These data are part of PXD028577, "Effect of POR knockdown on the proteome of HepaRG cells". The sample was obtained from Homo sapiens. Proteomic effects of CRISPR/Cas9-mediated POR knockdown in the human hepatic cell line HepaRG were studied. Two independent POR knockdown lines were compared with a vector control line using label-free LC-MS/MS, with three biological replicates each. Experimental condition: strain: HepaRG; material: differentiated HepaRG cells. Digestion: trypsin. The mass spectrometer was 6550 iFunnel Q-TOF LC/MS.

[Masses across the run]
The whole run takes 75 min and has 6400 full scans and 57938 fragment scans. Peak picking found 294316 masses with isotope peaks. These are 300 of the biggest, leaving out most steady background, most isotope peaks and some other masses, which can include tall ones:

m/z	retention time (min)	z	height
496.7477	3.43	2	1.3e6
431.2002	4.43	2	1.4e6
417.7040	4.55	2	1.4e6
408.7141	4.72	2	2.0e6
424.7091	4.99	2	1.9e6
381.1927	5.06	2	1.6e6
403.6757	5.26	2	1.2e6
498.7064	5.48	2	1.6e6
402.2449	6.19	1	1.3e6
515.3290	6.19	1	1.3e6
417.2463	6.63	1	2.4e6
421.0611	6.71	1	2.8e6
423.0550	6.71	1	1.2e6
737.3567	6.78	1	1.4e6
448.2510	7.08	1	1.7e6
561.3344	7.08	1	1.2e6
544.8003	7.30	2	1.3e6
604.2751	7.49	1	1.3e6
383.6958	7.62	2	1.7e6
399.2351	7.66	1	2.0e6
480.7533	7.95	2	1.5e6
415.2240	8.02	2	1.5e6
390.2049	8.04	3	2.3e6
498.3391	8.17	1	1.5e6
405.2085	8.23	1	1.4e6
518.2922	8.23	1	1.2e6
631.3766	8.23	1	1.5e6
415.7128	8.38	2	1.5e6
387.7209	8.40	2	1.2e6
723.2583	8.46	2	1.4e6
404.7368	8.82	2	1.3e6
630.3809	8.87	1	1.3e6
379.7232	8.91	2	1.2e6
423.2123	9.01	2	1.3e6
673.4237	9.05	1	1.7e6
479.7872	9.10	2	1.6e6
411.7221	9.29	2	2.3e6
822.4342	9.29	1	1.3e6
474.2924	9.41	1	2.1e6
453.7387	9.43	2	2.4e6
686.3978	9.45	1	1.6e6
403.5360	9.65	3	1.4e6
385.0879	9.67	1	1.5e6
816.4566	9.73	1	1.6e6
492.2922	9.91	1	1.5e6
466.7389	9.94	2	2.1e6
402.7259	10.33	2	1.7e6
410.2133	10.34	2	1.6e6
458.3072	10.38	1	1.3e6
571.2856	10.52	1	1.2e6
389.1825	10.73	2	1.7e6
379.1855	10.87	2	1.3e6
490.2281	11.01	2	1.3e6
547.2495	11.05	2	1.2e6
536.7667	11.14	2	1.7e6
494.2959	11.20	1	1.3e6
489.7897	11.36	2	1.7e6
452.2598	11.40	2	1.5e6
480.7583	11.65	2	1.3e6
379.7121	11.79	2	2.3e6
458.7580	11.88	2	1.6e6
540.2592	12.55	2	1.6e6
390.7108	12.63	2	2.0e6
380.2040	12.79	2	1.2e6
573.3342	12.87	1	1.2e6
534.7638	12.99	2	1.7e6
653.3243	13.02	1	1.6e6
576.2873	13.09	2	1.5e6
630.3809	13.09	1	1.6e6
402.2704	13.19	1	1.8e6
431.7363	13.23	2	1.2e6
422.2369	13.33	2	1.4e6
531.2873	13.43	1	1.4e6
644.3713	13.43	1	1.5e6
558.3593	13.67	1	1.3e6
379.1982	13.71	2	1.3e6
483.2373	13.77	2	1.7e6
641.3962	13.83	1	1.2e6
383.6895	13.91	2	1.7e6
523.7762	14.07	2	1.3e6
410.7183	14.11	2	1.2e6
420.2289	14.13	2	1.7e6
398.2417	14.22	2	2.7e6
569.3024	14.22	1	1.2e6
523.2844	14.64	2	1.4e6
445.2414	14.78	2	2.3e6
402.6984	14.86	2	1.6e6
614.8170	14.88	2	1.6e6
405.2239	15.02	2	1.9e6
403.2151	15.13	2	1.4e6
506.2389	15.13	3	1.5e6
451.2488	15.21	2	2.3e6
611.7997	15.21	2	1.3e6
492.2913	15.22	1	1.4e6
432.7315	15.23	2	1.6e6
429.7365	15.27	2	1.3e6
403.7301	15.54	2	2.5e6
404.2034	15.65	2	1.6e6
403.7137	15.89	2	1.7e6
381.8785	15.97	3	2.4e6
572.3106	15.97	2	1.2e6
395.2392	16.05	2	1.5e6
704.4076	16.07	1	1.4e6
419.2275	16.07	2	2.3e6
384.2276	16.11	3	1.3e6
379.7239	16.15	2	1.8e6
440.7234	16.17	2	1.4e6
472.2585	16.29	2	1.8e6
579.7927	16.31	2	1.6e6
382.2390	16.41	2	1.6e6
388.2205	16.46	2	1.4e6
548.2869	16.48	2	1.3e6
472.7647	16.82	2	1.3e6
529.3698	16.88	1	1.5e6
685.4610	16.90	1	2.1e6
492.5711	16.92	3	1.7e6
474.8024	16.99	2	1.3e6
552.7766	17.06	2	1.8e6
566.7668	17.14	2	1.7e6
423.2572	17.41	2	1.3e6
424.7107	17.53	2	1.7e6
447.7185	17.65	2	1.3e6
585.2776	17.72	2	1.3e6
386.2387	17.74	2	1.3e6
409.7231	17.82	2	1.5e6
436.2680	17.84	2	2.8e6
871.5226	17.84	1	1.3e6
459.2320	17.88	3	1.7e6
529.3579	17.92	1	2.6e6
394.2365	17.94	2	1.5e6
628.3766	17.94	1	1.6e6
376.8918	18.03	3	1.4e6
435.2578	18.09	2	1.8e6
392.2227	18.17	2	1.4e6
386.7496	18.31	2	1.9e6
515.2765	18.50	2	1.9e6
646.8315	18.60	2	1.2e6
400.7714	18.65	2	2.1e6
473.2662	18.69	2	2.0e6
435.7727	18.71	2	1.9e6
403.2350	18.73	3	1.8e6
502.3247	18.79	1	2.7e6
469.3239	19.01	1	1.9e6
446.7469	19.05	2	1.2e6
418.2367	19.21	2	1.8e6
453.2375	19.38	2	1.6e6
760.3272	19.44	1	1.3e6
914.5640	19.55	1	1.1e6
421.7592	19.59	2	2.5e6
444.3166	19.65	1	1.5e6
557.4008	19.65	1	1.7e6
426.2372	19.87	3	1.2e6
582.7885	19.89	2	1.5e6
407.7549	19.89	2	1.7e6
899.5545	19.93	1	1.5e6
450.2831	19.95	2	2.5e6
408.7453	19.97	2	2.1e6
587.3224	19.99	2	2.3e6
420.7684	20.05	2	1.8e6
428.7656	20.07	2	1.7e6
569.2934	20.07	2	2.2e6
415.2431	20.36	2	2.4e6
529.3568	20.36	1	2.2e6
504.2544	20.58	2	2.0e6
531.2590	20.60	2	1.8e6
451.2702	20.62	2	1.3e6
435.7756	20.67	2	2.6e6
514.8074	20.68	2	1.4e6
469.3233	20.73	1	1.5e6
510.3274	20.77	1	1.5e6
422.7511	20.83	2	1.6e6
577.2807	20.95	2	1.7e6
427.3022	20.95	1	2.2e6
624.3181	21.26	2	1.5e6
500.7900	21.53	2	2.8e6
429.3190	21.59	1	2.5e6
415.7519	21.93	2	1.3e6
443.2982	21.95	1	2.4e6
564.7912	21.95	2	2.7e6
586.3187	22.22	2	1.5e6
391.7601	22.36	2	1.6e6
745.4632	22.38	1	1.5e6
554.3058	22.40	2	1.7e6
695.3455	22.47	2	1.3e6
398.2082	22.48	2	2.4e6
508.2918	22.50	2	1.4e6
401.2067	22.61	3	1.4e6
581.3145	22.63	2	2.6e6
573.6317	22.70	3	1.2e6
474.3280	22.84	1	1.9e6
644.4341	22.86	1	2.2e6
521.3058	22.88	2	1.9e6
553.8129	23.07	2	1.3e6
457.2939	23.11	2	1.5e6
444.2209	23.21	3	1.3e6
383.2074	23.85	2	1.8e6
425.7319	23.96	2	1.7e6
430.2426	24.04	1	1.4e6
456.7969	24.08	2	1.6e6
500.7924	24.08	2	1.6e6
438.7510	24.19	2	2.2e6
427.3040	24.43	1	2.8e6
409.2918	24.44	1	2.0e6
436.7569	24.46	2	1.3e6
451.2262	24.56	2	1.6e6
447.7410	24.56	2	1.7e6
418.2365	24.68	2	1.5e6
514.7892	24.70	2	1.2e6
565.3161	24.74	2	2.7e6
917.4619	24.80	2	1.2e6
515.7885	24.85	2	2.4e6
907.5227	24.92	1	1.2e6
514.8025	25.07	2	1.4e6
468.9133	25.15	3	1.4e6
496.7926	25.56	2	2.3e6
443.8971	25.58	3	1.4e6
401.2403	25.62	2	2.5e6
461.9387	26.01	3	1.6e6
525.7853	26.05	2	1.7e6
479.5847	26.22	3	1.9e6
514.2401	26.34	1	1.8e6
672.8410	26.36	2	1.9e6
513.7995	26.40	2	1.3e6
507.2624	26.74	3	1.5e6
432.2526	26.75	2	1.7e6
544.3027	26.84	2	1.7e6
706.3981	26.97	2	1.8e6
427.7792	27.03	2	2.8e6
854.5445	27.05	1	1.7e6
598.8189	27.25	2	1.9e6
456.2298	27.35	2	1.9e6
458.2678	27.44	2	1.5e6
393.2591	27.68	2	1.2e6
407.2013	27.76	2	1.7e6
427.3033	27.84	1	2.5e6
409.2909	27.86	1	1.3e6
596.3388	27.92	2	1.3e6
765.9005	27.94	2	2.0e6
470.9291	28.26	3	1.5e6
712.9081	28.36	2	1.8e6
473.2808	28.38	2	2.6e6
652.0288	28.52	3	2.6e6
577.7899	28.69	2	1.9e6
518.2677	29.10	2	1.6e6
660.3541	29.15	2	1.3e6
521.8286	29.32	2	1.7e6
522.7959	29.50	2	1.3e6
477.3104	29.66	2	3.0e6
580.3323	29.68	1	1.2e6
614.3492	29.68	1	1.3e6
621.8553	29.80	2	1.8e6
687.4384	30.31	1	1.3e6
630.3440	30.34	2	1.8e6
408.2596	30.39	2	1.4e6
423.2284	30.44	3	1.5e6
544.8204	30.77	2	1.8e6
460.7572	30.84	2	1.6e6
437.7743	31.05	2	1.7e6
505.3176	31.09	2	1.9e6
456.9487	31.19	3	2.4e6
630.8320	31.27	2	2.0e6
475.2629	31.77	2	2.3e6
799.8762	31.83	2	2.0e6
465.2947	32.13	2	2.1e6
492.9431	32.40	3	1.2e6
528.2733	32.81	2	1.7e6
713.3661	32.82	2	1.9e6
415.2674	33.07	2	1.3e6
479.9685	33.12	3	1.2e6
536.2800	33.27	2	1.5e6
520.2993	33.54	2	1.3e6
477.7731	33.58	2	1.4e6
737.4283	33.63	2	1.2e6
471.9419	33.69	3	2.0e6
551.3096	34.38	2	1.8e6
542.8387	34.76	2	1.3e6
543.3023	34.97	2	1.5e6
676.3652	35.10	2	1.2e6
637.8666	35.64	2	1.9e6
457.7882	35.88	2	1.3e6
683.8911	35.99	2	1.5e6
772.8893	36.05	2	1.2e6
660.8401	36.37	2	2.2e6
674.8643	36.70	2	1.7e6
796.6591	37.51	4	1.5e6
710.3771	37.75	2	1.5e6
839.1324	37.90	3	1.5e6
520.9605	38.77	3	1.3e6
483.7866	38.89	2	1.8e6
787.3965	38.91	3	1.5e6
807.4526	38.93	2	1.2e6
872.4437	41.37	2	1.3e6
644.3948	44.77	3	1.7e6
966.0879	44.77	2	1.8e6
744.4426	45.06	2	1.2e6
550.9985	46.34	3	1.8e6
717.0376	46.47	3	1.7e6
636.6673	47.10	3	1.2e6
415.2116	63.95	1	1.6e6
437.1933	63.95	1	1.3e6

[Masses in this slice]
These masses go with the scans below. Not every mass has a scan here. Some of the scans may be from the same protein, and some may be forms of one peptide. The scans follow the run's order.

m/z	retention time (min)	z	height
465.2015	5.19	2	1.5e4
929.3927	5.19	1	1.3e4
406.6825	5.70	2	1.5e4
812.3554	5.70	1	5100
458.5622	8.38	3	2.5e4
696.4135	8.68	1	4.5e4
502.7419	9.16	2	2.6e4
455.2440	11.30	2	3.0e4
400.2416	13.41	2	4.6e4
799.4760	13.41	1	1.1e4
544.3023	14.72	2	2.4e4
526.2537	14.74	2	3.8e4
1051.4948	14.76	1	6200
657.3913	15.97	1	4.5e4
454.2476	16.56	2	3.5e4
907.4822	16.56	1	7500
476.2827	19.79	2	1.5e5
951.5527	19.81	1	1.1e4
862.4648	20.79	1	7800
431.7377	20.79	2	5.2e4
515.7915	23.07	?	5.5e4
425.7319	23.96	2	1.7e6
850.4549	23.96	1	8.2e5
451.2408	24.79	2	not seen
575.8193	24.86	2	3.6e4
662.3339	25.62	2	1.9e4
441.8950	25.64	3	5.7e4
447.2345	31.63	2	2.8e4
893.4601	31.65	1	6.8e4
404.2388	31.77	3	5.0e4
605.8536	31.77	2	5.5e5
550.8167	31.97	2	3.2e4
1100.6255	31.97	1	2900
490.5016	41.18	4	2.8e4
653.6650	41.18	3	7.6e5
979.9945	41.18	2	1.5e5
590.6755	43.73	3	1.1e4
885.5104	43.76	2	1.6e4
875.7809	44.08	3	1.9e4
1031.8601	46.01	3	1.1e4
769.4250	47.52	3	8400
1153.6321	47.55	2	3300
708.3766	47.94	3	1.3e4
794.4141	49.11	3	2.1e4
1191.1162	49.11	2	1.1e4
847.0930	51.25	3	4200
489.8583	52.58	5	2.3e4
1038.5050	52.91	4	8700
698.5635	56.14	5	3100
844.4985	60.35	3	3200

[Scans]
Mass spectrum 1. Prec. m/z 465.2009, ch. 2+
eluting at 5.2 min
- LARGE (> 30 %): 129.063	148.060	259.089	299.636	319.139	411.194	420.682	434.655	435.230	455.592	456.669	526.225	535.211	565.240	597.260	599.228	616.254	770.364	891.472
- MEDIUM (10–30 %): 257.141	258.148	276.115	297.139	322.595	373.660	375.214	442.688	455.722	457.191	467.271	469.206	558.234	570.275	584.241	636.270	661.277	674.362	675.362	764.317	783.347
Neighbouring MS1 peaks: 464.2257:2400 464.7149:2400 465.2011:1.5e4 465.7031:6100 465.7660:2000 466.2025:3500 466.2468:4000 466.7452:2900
Peptide matches:
1. QGGAPDAGQE (confident)
Explained peaks: y1 148.060; y2 276.115; y6 616.254; b5 411.194; b6 526.225; b7 597.260; y2-NH3 259.089; y6-NH3 599.228; b8-H2O 636.270

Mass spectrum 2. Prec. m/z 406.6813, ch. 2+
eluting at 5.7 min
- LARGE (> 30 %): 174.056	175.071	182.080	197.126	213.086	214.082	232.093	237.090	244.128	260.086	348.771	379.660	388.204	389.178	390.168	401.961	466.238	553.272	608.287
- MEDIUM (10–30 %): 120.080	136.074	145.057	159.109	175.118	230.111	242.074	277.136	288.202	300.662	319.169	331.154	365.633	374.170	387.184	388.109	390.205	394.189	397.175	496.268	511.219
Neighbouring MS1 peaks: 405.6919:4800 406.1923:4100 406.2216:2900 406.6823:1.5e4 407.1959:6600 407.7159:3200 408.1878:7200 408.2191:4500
Peptide matches:
1. DGSSFSGR (probable)
Explained peaks: y1 175.118; y3 319.169; y4 466.238; y5 553.272; y5++ 277.136; b3 260.086; b3-H2O 242.074; a2 145.057; a3 232.093; imm. F 120.080

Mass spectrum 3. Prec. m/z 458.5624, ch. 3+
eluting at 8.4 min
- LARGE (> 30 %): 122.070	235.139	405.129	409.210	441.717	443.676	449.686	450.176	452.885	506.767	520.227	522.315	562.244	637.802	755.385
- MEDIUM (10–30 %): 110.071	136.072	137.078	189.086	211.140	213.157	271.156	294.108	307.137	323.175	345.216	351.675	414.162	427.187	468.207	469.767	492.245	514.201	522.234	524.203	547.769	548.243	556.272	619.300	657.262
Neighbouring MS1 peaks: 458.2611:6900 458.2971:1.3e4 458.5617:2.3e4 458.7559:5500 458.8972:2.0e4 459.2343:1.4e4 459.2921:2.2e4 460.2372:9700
Peptide matches:
1. VYQHQVVANC[Carbamidomethyl]R (confident)
Explained peaks: y4 520.227; y5 619.300; y8++ 492.245; y9++ 556.272; y10++ 637.802; b6 755.385; y9-NH3++ 547.769; prec-NH3+++ 452.885; imm. H 110.071

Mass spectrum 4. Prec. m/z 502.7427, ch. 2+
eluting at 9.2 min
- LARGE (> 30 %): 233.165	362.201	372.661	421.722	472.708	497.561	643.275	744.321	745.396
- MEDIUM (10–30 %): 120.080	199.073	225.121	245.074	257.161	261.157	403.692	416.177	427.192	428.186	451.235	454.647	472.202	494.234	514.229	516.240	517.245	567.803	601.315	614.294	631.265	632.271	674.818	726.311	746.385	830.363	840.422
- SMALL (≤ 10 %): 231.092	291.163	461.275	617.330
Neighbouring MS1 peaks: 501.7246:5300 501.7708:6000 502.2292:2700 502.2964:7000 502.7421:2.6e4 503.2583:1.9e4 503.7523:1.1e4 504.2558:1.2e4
Peptide matches:
1. FLTESHDR (probable)
Explained peaks: y3 427.192; y4 514.229; y5 643.275; y6 744.321; y6++ 372.661; b2 261.157; b3 362.201; b7 830.363; y6-H2O 726.311; a2 233.165; prec-NH3++ 494.234; imm. F 120.080

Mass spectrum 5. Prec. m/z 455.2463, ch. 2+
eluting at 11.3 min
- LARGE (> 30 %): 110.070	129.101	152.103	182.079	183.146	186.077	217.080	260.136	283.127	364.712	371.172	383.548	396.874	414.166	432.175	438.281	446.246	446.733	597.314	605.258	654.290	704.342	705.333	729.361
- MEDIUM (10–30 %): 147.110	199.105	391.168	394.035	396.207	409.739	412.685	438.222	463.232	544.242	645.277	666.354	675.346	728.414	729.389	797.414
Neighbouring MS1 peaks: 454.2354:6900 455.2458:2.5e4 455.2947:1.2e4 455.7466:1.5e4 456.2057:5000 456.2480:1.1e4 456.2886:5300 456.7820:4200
Peptide matches:
1. KKPC[Carbamidomethyl]ITY (likely)
Explained peaks: y1 182.079; y2 283.127; y3 396.207; b6 728.414; b6++ 364.712; prec-H2O++ 446.246; prec-NH3++ 446.733; internal PC[Carbamidomethyl]I 371.172

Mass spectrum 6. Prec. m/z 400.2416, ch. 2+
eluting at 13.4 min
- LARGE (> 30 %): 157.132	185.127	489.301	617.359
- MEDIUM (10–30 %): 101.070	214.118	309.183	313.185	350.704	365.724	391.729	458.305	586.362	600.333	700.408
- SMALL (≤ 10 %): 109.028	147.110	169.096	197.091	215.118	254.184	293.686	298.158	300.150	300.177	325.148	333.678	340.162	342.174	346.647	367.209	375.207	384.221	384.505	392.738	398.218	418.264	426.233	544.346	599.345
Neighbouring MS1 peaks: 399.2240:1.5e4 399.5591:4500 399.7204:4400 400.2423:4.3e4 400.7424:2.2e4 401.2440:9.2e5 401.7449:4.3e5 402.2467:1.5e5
Peptide matches:
1. VNQGLIR (probable)
Explained peaks: y4 458.305; y5 586.362; y5++ 293.686; y6 700.408; y6++ 350.704; b2 214.118; b3 342.174; b2-NH3 197.091; b3-NH3 325.148; prec-NH3++ 391.729; imm. Q 101.070

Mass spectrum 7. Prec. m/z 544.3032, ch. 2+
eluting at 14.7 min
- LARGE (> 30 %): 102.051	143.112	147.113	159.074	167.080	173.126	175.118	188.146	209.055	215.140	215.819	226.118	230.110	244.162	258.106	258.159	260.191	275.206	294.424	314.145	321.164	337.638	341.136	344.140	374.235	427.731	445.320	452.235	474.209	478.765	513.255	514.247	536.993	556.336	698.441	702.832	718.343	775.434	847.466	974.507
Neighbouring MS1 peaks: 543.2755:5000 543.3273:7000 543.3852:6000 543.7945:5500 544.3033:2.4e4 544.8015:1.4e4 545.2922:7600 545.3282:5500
Peptide matches:
1. IDDVAALDKK (confident)
Explained peaks: y1 147.113; y2 275.206; y9 974.507; b3 344.140; b5 514.247; y5-H2O 556.336

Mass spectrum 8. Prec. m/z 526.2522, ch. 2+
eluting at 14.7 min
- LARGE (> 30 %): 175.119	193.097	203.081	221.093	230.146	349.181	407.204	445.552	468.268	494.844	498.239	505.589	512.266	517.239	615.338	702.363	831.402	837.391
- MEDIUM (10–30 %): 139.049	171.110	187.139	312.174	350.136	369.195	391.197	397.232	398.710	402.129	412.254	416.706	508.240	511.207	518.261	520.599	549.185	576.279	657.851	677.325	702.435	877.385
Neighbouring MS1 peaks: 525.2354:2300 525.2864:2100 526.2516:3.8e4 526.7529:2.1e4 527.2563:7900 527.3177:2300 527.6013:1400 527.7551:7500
Peptide matches:
1. GYESFGVHR (confident)
Explained peaks: y1 175.119; y2 312.174; y4 468.268; y5 615.338; y6 702.363; y7 831.402; b2 221.093; b3 350.136; b8 877.385; y7-H2O++ 407.204; b2-H2O 203.081; a2 193.097; prec-H2O++ 517.239; internal SFGV 391.197

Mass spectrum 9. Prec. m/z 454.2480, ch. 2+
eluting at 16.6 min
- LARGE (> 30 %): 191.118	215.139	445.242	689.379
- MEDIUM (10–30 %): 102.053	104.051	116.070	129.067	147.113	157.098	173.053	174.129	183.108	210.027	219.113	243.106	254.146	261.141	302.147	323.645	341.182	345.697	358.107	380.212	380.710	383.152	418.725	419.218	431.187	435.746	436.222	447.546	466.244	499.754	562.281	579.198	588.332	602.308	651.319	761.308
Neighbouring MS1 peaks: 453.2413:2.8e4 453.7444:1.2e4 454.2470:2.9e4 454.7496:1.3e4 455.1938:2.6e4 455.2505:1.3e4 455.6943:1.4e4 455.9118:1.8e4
Peptide matches:
1. AFTELQAK (confident)
Explained peaks: y1 147.113; y5 588.332; y6 689.379; y7++ 418.725; b2 219.113; b5 562.281; b3-H2O 302.147; b4-H2O 431.187; a2 191.118; prec-H2O++ 445.242; imm. E 102.053

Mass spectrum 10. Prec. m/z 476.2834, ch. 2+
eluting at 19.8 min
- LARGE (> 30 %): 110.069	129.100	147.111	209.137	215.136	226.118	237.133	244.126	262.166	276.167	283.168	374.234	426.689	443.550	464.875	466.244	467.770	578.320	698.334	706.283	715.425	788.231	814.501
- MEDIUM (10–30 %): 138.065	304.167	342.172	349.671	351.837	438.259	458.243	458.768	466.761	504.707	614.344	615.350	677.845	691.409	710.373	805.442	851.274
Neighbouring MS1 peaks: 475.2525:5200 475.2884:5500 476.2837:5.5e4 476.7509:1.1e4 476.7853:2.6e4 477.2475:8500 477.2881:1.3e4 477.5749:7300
Peptide matches:
1. HVDLLINK (confident)
Explained peaks: y1 147.111; y3 374.234; y6 715.425; y7 814.501; b2 237.133; b5 578.320; b6 691.409; b7 805.442; y1-H2O 129.100; y2-NH3 244.126; a2 209.137; prec-NH3++ 467.770; imm. H 110.069

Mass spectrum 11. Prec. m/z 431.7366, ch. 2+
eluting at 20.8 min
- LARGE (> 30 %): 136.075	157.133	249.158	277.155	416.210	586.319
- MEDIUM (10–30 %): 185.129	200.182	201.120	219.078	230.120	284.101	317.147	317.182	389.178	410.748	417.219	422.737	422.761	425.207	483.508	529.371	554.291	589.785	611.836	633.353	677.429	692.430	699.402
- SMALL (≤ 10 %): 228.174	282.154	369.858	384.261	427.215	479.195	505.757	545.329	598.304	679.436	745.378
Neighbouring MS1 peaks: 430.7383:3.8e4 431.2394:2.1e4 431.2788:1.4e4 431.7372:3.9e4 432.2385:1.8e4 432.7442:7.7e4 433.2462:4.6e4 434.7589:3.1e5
Peptide matches:
1. YLGIPGDK (probable)
Explained peaks: y4 416.210; y6 586.319; y7 699.402; b2 277.155; a2 249.158; prec-H2O++ 422.737; imm. Y 136.075

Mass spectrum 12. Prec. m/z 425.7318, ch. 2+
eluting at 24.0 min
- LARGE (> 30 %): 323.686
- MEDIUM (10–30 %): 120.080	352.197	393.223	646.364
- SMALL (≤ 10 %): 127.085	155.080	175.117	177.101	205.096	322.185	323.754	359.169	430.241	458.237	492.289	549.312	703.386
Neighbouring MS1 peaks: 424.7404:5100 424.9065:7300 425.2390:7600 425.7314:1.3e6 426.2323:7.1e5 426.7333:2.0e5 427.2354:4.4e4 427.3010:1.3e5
Peptide matches:
1. FGPGVAFR (confident)
Explained peaks: y1 175.117; y2 322.185; y3 393.223; y4 492.289; y5 549.312; y6 646.364; y6++ 323.686; y7 703.386; y7++ 352.197; b2 205.096; b4 359.169; b5 458.237; a2 177.101; a5 430.241; internal GP-CO 127.085; internal GP 155.080; imm. F 120.080

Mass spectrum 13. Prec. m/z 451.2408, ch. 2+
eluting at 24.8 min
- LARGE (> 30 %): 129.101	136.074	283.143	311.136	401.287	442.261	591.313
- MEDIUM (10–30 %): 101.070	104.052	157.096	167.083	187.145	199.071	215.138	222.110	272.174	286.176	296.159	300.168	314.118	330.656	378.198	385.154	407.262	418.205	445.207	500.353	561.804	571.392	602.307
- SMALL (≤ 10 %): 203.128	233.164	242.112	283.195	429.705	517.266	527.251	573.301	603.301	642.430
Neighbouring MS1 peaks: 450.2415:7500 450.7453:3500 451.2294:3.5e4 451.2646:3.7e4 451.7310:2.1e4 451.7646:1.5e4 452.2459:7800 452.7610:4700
Peptide matches:
1. [Carbamyl]-IDIVENR (possible)
Explained peaks: y3 418.205; y4 517.266; b1 157.096; a1 129.101

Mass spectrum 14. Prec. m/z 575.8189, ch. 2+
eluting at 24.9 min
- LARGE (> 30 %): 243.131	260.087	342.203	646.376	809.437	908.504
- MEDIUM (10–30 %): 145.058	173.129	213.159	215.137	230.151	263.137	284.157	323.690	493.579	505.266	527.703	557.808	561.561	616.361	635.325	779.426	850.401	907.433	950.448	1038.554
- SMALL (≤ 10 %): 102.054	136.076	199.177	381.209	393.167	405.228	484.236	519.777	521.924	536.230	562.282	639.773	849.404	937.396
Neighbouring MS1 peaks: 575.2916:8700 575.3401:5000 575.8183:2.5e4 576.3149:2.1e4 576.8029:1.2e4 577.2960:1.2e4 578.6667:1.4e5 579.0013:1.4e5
Peptide matches:
1. LEVYPTSLTK (probable)
Explained peaks: y6 646.376; y6++ 323.690; y7 809.437; y7++ 405.228; y8 908.504; b2 243.131; b3 342.203; b4 505.266; y2-H2O 230.151; a2 215.137; internal VY 263.137; imm. E 102.054; imm. Y 136.076

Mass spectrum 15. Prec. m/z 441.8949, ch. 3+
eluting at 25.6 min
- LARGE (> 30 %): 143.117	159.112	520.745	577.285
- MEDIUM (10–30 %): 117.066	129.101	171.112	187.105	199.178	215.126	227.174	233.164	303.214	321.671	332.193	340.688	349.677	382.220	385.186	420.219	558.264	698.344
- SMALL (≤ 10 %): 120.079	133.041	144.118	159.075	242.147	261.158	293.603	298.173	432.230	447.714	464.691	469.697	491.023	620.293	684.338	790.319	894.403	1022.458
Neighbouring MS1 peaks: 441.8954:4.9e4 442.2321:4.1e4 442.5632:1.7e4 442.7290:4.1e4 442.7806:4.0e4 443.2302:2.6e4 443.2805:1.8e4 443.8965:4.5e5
Peptide matches:
1. AVLFC[Carbamidomethyl]LSDDKR (probable)
Explained peaks: y2 303.214; y5 620.293; y8++ 520.745; y9++ 577.285; b2 171.112; y8-H2O 1022.458; a2 143.117; internal LF-CO 233.164; internal LF 261.158; imm. F 120.079; imm. C(cam) 133.041

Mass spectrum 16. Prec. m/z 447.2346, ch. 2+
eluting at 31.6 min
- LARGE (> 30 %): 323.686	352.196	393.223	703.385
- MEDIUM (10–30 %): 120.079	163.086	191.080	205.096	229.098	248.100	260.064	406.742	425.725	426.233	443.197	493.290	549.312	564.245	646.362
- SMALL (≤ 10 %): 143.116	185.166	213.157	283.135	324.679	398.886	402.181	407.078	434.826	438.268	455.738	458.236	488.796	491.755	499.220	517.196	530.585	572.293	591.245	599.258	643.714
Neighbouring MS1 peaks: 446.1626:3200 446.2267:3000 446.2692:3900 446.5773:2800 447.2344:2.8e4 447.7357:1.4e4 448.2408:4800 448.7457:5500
Compared with scan 12, this peptide measures about 43.01 Da heavier. Recurring here: scan 12's y3, y5, y6, y6++, y7 and y7++. Moved by the same mass: that scan's b2 to 248.100, b4 to 402.181.
Peptide matches:
1. [Carbamyl]-FGPGVAFR (probable)
Explained peaks: y3 393.223; y5 549.312; y6 646.362; y6++ 323.686; y7 703.385; y7++ 352.196; b1 191.080; b2 248.100; b4 402.181; a1 163.086; imm. F 120.079

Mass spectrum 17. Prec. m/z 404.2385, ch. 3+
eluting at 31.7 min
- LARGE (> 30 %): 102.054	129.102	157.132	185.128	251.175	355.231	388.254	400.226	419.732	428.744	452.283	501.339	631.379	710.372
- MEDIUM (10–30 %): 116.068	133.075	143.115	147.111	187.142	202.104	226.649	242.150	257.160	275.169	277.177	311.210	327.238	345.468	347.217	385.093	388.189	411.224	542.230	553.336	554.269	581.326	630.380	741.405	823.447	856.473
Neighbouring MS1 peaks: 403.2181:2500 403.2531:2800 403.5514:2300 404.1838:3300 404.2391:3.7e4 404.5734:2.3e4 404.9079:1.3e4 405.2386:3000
Peptide matches:
1. AIGLPEELIQK (confident)
Explained peaks: y1 147.111; y2 275.169; y3 388.254; y4 501.339; y4++ 251.175; y5 630.380; y7 856.473; y7++ 428.744; b2 185.128; b3 242.150; b4 355.231; b5 452.283; b6 581.326; b7 710.372; b8 823.447; y1-H2O 129.102; y2-H2O 257.160; y6-H2O 741.405; y7-H2O++ 419.732; a2 157.132; a4 327.238; a6 553.336; imm. E 102.054

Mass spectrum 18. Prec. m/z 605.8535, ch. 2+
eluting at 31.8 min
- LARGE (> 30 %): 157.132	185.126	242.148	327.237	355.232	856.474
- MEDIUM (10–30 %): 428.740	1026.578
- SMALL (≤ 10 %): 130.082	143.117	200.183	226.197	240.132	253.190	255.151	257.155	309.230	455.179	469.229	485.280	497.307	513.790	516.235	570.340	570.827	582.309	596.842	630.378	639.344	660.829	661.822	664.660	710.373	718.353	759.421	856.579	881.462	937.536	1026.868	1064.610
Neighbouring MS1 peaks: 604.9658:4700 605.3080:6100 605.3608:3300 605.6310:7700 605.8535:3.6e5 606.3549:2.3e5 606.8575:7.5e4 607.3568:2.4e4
The same neutral mass as scan 17, at another charge and at about the same time. Shared peaks include that scan's b2, b3, b4, b7, y5, y7 and y7++.
Peptide matches:
1. AIGLPEELIQK (confident)
Explained peaks: y5 630.378; y6 759.421; y7 856.474; y7++ 428.740; y8++ 485.280; y9 1026.578; y9++ 513.790; y10++ 570.340; b2 185.126; b3 242.148; b4 355.232; b7 710.373; a2 157.132; a4 327.237; prec-H2O++ 596.842; internal LPEE 469.229; internal PEELI 582.309

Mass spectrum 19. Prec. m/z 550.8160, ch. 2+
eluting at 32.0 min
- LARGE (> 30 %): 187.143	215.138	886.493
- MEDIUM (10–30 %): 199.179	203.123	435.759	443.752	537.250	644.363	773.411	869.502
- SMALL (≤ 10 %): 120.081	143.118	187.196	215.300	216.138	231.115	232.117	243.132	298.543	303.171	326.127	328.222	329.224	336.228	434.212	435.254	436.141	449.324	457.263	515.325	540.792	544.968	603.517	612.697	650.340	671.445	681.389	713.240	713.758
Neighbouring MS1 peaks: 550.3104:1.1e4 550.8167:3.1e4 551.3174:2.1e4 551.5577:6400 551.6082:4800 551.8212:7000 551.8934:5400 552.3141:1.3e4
Peptide matches:
1. TILEELVQR (confident)
Explained peaks: y2 303.171; y4 515.325; y5 644.363; y6 773.411; y7 886.493; y7++ 443.752; b2 215.138; b3 328.222; b4 457.263; b6-H2O 681.389; a2 187.143; internal LE 243.132

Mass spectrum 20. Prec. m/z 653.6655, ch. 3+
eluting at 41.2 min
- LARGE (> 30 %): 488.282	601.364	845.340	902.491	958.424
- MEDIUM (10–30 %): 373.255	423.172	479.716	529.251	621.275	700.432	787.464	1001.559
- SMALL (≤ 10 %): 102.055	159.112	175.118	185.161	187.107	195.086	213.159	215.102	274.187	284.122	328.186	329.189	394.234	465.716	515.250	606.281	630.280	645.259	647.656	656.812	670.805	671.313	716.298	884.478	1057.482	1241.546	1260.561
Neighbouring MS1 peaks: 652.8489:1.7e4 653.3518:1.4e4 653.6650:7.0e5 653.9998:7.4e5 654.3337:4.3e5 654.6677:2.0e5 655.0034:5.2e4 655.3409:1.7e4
Peptide matches:
1. GHYTEGAELVDSVLDVVR (confident)
Explained peaks: y1 175.118; y2 274.187; y3 373.255; y4 488.282; y5 601.364; y6 700.432; y7 787.464; y7++ 394.234; y8 902.491; y9 1001.559; b2 195.086; b6 645.259; b7 716.298; b8 845.340; b8++ 423.172; b9 958.424; b9++ 479.716; b10 1057.482; b10++ 529.251; b12++ 630.280; y8-H2O 884.478; b12-H2O 1241.546; b12-H2O++ 621.275; b13-H2O++ 670.805; prec-H2O+++ 647.656; internal SV-CO 159.112; internal SV 187.107; internal LV 213.159; internal VD 215.102; internal LVD 328.186; imm. E 102.055

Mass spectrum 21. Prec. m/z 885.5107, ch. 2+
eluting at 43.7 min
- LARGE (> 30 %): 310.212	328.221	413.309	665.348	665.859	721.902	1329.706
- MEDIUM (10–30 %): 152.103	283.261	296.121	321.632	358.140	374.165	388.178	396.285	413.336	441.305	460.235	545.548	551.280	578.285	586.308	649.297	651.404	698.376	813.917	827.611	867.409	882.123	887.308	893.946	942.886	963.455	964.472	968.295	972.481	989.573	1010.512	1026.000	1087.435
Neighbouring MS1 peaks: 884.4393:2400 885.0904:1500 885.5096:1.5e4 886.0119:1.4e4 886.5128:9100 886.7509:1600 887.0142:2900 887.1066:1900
Peptide matches:
1. LTIIPQDPILFSGSLR (possible)
Explained peaks: y9 989.573; y12 1329.706; y13++ 721.902; b3 328.221; b4 441.305; b3-H2O 310.212; a4 413.309; internal PQDPI 551.280

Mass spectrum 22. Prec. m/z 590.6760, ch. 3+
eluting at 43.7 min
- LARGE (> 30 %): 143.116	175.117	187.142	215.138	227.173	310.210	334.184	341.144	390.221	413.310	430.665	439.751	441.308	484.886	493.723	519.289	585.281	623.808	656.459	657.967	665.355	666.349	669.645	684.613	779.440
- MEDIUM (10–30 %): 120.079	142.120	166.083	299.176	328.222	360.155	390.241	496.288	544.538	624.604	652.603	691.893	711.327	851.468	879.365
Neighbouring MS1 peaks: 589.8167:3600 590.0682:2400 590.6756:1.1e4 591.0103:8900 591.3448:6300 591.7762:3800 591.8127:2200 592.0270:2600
Peptide matches:
1. LTIIPQDPILFSGSLR (probable)
Explained peaks: y1 175.117; y5 519.289; y6 666.349; y7 779.440; y7++ 390.221; y12++ 665.355; b2 215.138; b3 328.222; b4 441.308; b3-H2O 310.210; a2 187.142; a4 413.310; internal PQD 341.144; imm. F 120.079

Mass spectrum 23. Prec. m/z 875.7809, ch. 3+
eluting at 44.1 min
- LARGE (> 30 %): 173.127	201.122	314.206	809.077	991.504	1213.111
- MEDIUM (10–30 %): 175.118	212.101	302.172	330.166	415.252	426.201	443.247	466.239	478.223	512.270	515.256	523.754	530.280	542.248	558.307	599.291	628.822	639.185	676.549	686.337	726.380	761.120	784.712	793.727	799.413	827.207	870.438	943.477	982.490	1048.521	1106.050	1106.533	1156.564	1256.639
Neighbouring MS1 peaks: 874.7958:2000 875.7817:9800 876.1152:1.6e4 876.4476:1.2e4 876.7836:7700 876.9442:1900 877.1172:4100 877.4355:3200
Peptide matches:
1. SILTDNPTWIIDPIDGTTNFVHR (confident)
Explained peaks: y1 175.118; y4 558.307; y8++ 466.239; y9++ 523.754; y11 1256.639; y11++ 628.822; y12++ 686.337; y14++ 799.413; y17++ 991.504; y18++ 1048.521; y19++ 1106.050; y20++ 1156.564; y21++ 1213.111; y21+++ 809.077; b2 201.122; b3 314.206; b4 415.252; b5 530.280; y17-H2O++ 982.490; b5-H2O 512.270; a2 173.127; internal NP 212.101; internal LTD 330.166; internal ILTD 443.247; internal PTWIID 726.380

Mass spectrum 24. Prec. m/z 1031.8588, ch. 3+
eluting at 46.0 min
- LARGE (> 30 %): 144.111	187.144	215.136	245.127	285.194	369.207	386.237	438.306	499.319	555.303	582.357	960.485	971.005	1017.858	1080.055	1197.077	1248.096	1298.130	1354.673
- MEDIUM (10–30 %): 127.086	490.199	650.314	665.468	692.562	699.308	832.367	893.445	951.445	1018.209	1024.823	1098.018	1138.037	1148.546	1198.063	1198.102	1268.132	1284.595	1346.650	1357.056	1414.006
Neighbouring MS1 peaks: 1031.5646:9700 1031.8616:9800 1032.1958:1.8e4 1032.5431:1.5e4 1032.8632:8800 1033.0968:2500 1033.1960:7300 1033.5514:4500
Peptide matches:
1. [Carbamyl]-TLKLTTPTYGDLNHLVSATMSGVTTC[Carbamidomethyl]LR (unlikely)
2. TLK[Carbamyl]LTTPTYGDLNHLVSATMSGVTTC[Carbamidomethyl]LR (unlikely)
Explained peaks for the first candidate: y5 650.314; y8 893.445; y20++ 1098.018; y21++ 1148.546; y22++ 1197.077; y24++ 1298.130; y25++ 1354.673; b3 386.237; b4 499.319; b3-NH3 369.207; b5-H2O 582.357

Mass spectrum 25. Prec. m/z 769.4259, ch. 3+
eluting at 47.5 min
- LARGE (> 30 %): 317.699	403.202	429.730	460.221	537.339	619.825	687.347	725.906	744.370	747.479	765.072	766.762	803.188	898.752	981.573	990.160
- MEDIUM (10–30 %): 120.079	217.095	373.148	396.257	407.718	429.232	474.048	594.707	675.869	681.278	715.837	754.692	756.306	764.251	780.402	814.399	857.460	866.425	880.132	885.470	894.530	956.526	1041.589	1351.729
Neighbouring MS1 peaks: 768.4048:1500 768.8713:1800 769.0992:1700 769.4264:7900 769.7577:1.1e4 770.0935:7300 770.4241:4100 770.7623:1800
Peptide matches:
1. PVGGLLPLFSSPAGGVLGGGLGGGGGR (probable)
Explained peaks: y5 403.202; y6 460.221; y9 687.347; y10 744.370; y11 857.460; y11++ 429.232; y12 956.526; y16++ 619.825; y19++ 780.402; y21++ 885.470; b6 537.339; b8 747.479; b9 894.530; b10 981.573; imm. F 120.079

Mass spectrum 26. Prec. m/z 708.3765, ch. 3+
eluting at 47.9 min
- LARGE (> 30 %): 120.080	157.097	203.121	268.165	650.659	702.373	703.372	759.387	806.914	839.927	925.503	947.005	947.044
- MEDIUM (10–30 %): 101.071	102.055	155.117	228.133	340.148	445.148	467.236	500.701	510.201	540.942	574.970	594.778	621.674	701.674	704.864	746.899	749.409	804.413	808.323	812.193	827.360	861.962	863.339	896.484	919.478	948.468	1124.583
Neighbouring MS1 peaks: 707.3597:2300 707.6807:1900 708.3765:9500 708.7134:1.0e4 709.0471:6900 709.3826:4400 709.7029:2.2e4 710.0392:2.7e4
Peptide matches: none found

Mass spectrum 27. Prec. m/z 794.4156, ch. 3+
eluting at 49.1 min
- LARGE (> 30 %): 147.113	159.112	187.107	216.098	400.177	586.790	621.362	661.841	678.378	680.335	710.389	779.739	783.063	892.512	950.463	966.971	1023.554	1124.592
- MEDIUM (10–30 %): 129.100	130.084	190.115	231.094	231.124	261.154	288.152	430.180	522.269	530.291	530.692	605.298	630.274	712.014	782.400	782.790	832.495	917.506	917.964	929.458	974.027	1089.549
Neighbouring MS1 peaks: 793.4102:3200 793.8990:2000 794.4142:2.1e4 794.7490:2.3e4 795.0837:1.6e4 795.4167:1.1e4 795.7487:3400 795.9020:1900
Peptide matches:
1. SVTELNGDIITNTMTLGDIVFK (probable)
Explained peaks: y1 147.113; y5 621.362; y6 678.378; y8 892.512; y9 1023.554; y10 1124.592; b2 187.107; b3 288.152; b5 530.291; b9 929.458; y1-NH3 130.084; y12-NH3++ 661.841; y17-NH3++ 917.964; y18-H2O++ 974.027; y20-NH3++ 1089.549; a2 159.112; internal TN 216.098

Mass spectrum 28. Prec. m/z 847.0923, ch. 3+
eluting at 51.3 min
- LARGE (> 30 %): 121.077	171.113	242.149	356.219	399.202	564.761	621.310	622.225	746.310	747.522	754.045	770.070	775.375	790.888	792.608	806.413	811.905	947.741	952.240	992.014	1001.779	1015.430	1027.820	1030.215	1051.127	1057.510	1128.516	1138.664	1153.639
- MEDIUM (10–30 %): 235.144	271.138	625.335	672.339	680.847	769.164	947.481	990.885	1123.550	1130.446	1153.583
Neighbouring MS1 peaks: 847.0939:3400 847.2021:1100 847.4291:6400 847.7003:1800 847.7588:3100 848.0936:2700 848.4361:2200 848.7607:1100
Peptide matches:
1. IIEC[Carbamidomethyl]GSPEELLQIPGPFYFMAK (possible)
Explained peaks: y9 1057.510; b3 356.219; b9 1015.430; b10 1128.516; y10-NH3 1153.583

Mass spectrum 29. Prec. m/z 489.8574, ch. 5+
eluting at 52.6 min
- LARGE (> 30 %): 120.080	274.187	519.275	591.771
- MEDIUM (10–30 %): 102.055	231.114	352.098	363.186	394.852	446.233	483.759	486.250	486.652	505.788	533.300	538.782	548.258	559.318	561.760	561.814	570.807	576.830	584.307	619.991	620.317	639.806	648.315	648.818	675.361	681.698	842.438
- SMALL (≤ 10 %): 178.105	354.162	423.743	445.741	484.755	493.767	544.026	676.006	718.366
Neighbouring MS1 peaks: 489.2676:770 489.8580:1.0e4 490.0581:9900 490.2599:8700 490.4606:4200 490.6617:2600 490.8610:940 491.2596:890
Peptide matches:
1. FGAQLAHIQALISGIEAQLGDVR with a potassium ion in place of a proton (+37.956 Da) (unlocalised) (possible)
Explained peaks: y2 274.187; y4 446.233; y5 559.318; y10++ 548.258; y11++ 591.771; y12++ 648.315; y17+++ 619.991; b7++ 363.186; b9++ 483.759; b10++ 519.275; y12-NH3++ 639.806; prec-H2O^5 486.250; imm. F 120.080; y12++ isotope 648.818

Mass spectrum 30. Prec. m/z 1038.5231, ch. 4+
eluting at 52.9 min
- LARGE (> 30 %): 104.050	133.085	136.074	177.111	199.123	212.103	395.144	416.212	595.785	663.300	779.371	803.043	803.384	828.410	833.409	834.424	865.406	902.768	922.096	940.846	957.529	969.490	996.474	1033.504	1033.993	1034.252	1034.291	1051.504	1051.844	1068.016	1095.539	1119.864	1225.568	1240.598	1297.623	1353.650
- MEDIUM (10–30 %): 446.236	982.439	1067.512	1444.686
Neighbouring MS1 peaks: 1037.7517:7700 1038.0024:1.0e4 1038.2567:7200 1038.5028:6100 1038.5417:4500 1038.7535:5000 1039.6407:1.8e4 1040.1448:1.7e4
Peptide matches: not identified

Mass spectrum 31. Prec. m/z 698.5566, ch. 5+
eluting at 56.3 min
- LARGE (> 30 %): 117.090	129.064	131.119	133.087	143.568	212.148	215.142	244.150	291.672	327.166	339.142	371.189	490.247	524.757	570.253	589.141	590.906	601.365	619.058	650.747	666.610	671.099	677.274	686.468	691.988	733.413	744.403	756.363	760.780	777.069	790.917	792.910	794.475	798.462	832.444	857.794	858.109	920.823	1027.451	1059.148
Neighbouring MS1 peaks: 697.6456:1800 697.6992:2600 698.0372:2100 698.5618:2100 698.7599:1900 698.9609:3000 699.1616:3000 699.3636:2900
Peptide matches:
1. YGTPEELQELVDTAHSMGIIVLLDVVHSHASK (possible)
Explained peaks: y9++ 490.247; y9+++ 327.166; y15++ 794.475; y22+++ 777.069; y24+++ 857.794; b6 677.274

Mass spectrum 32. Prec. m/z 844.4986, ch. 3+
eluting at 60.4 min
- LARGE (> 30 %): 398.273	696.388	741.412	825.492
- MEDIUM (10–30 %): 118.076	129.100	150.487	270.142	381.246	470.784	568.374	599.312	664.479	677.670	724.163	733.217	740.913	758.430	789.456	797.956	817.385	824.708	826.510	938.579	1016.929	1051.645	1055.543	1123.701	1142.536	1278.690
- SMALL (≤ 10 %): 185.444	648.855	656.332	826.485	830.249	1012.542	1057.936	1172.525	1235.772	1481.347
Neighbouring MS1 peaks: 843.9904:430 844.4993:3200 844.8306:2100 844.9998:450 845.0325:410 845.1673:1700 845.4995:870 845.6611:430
Peptide matches:
1. VLNVNTMGPIGVTLALLPLLQQAR (possible)
Explained peaks: y7 825.492; y8 938.579; y9 1051.645; y11 1235.772; b13-H2O 1278.690

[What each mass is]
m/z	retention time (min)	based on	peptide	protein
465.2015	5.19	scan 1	QGGAPDAGQE	CCT3
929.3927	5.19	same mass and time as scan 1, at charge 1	QGGAPDAGQE	CCT3
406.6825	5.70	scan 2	DGSSFSGR	APMAP
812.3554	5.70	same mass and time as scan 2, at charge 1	DGSSFSGR	APMAP
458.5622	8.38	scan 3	VYQHQVVANC[Carbamidomethyl]R	SHMT1
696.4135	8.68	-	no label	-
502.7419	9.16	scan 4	FLTESHDR	HTRA1
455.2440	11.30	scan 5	KKPC[Carbamidomethyl]ITY (uncertain)	CNDP2, if the peptide is right
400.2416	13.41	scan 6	VNQGLIR	PTPA
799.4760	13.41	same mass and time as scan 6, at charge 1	VNQGLIR	PTPA
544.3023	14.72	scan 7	IDDVAALDKK	PYGL
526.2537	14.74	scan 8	GYESFGVHR	GBE1
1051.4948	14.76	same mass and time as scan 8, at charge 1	GYESFGVHR	GBE1
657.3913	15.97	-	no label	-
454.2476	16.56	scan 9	AFTELQAK	PFDN1
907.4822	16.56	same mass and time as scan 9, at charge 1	AFTELQAK	PFDN1
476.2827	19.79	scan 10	HVDLLINK	SCP2
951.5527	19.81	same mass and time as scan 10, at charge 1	HVDLLINK	SCP2
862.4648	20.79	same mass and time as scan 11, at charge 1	YLGIPGDK	TXNRD1
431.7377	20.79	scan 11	YLGIPGDK	TXNRD1
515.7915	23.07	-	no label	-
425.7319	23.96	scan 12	FGPGVAFR	KRT19 (or a close relative)
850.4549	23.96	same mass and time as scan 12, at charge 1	FGPGVAFR	KRT19 (or a close relative)
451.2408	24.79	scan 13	[Carbamyl]-IDIVENR (only a guess)	ASS1, if the peptide is right
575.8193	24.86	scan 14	LEVYPTSLTK	UGT2B15 (or a close relative)
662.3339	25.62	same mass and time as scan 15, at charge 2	AVLFC[Carbamidomethyl]LSDDKR	CFL2
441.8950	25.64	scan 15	AVLFC[Carbamidomethyl]LSDDKR	CFL2
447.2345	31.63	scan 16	[Carbamyl]-FGPGVAFR	KRT19 (or a close relative)
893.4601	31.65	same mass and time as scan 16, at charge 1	[Carbamyl]-FGPGVAFR	KRT19 (or a close relative)
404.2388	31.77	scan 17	AIGLPEELIQK	FABP1
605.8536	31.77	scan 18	AIGLPEELIQK	FABP1
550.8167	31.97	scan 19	TILEELVQR	UGT2B15 (or a close relative)
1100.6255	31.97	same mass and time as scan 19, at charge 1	TILEELVQR	UGT2B15 (or a close relative)
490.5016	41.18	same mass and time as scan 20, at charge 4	GHYTEGAELVDSVLDVVR	TUBB (or a close relative)
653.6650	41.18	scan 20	GHYTEGAELVDSVLDVVR	TUBB (or a close relative)
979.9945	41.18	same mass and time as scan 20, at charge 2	GHYTEGAELVDSVLDVVR	TUBB (or a close relative)
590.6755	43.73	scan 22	LTIIPQDPILFSGSLR	ABCC2
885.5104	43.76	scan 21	LTIIPQDPILFSGSLR (uncertain)	ABCC2, if the peptide is right
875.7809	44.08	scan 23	SILTDNPTWIIDPIDGTTNFVHR	IMPA1
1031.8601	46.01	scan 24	[Carbamyl]-TLKLTTPTYGDLNHLVSATMSGVTTC[Carbamidomethyl]LR (only a guess)	TUBB (or a close relative), if the peptide is right
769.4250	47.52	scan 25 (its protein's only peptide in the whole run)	PVGGLLPLFSSPAGGVLGGGLGGGGGR	MAN1A1 (rests on one peptide)
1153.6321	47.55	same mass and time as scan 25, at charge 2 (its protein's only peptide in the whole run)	PVGGLLPLFSSPAGGVLGGGLGGGGGR	MAN1A1 (rests on one peptide)
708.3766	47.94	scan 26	no label	-
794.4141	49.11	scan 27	SVTELNGDIITNTMTLGDIVFK	FABP1 (or a close relative)
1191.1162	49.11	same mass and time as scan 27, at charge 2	SVTELNGDIITNTMTLGDIVFK	FABP1 (or a close relative)
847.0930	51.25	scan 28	IIEC[Carbamidomethyl]GSPEELLQIPGPFYFMAK (uncertain)	ABCC2, if the peptide is right
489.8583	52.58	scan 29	FGAQLAHIQALISGIEAQLGDVR + a potassium ion in place of a proton (+37.956 Da) (site open) (only a guess)	KRT19 (or a close relative), if the peptide is right
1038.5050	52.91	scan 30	no label	-
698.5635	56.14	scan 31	YGTPEELQELVDTAHSMGIIVLLDVVHSHASK (uncertain)	GBE1, if the peptide is right
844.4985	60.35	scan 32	VLNVNTMGPIGVTLALLPLLQQAR (uncertain)	RDH5, if the peptide is right

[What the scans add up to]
- Scans 14 and 19: 2 peptides of UDP-glucuronosyltransferase 2B15 (UGT2B15, P54855). These scans cover residues 41-49 and 74-83 of its 530 residues. Each could also come from a close relative.
- Scans 17, 18 and 27: 2 peptides of Fatty acid-binding protein, liver (FABP1, P07148). These scans cover residues 21-31 and 100-121 of its 127 residues. 1 of the peptides could also come from a close relative.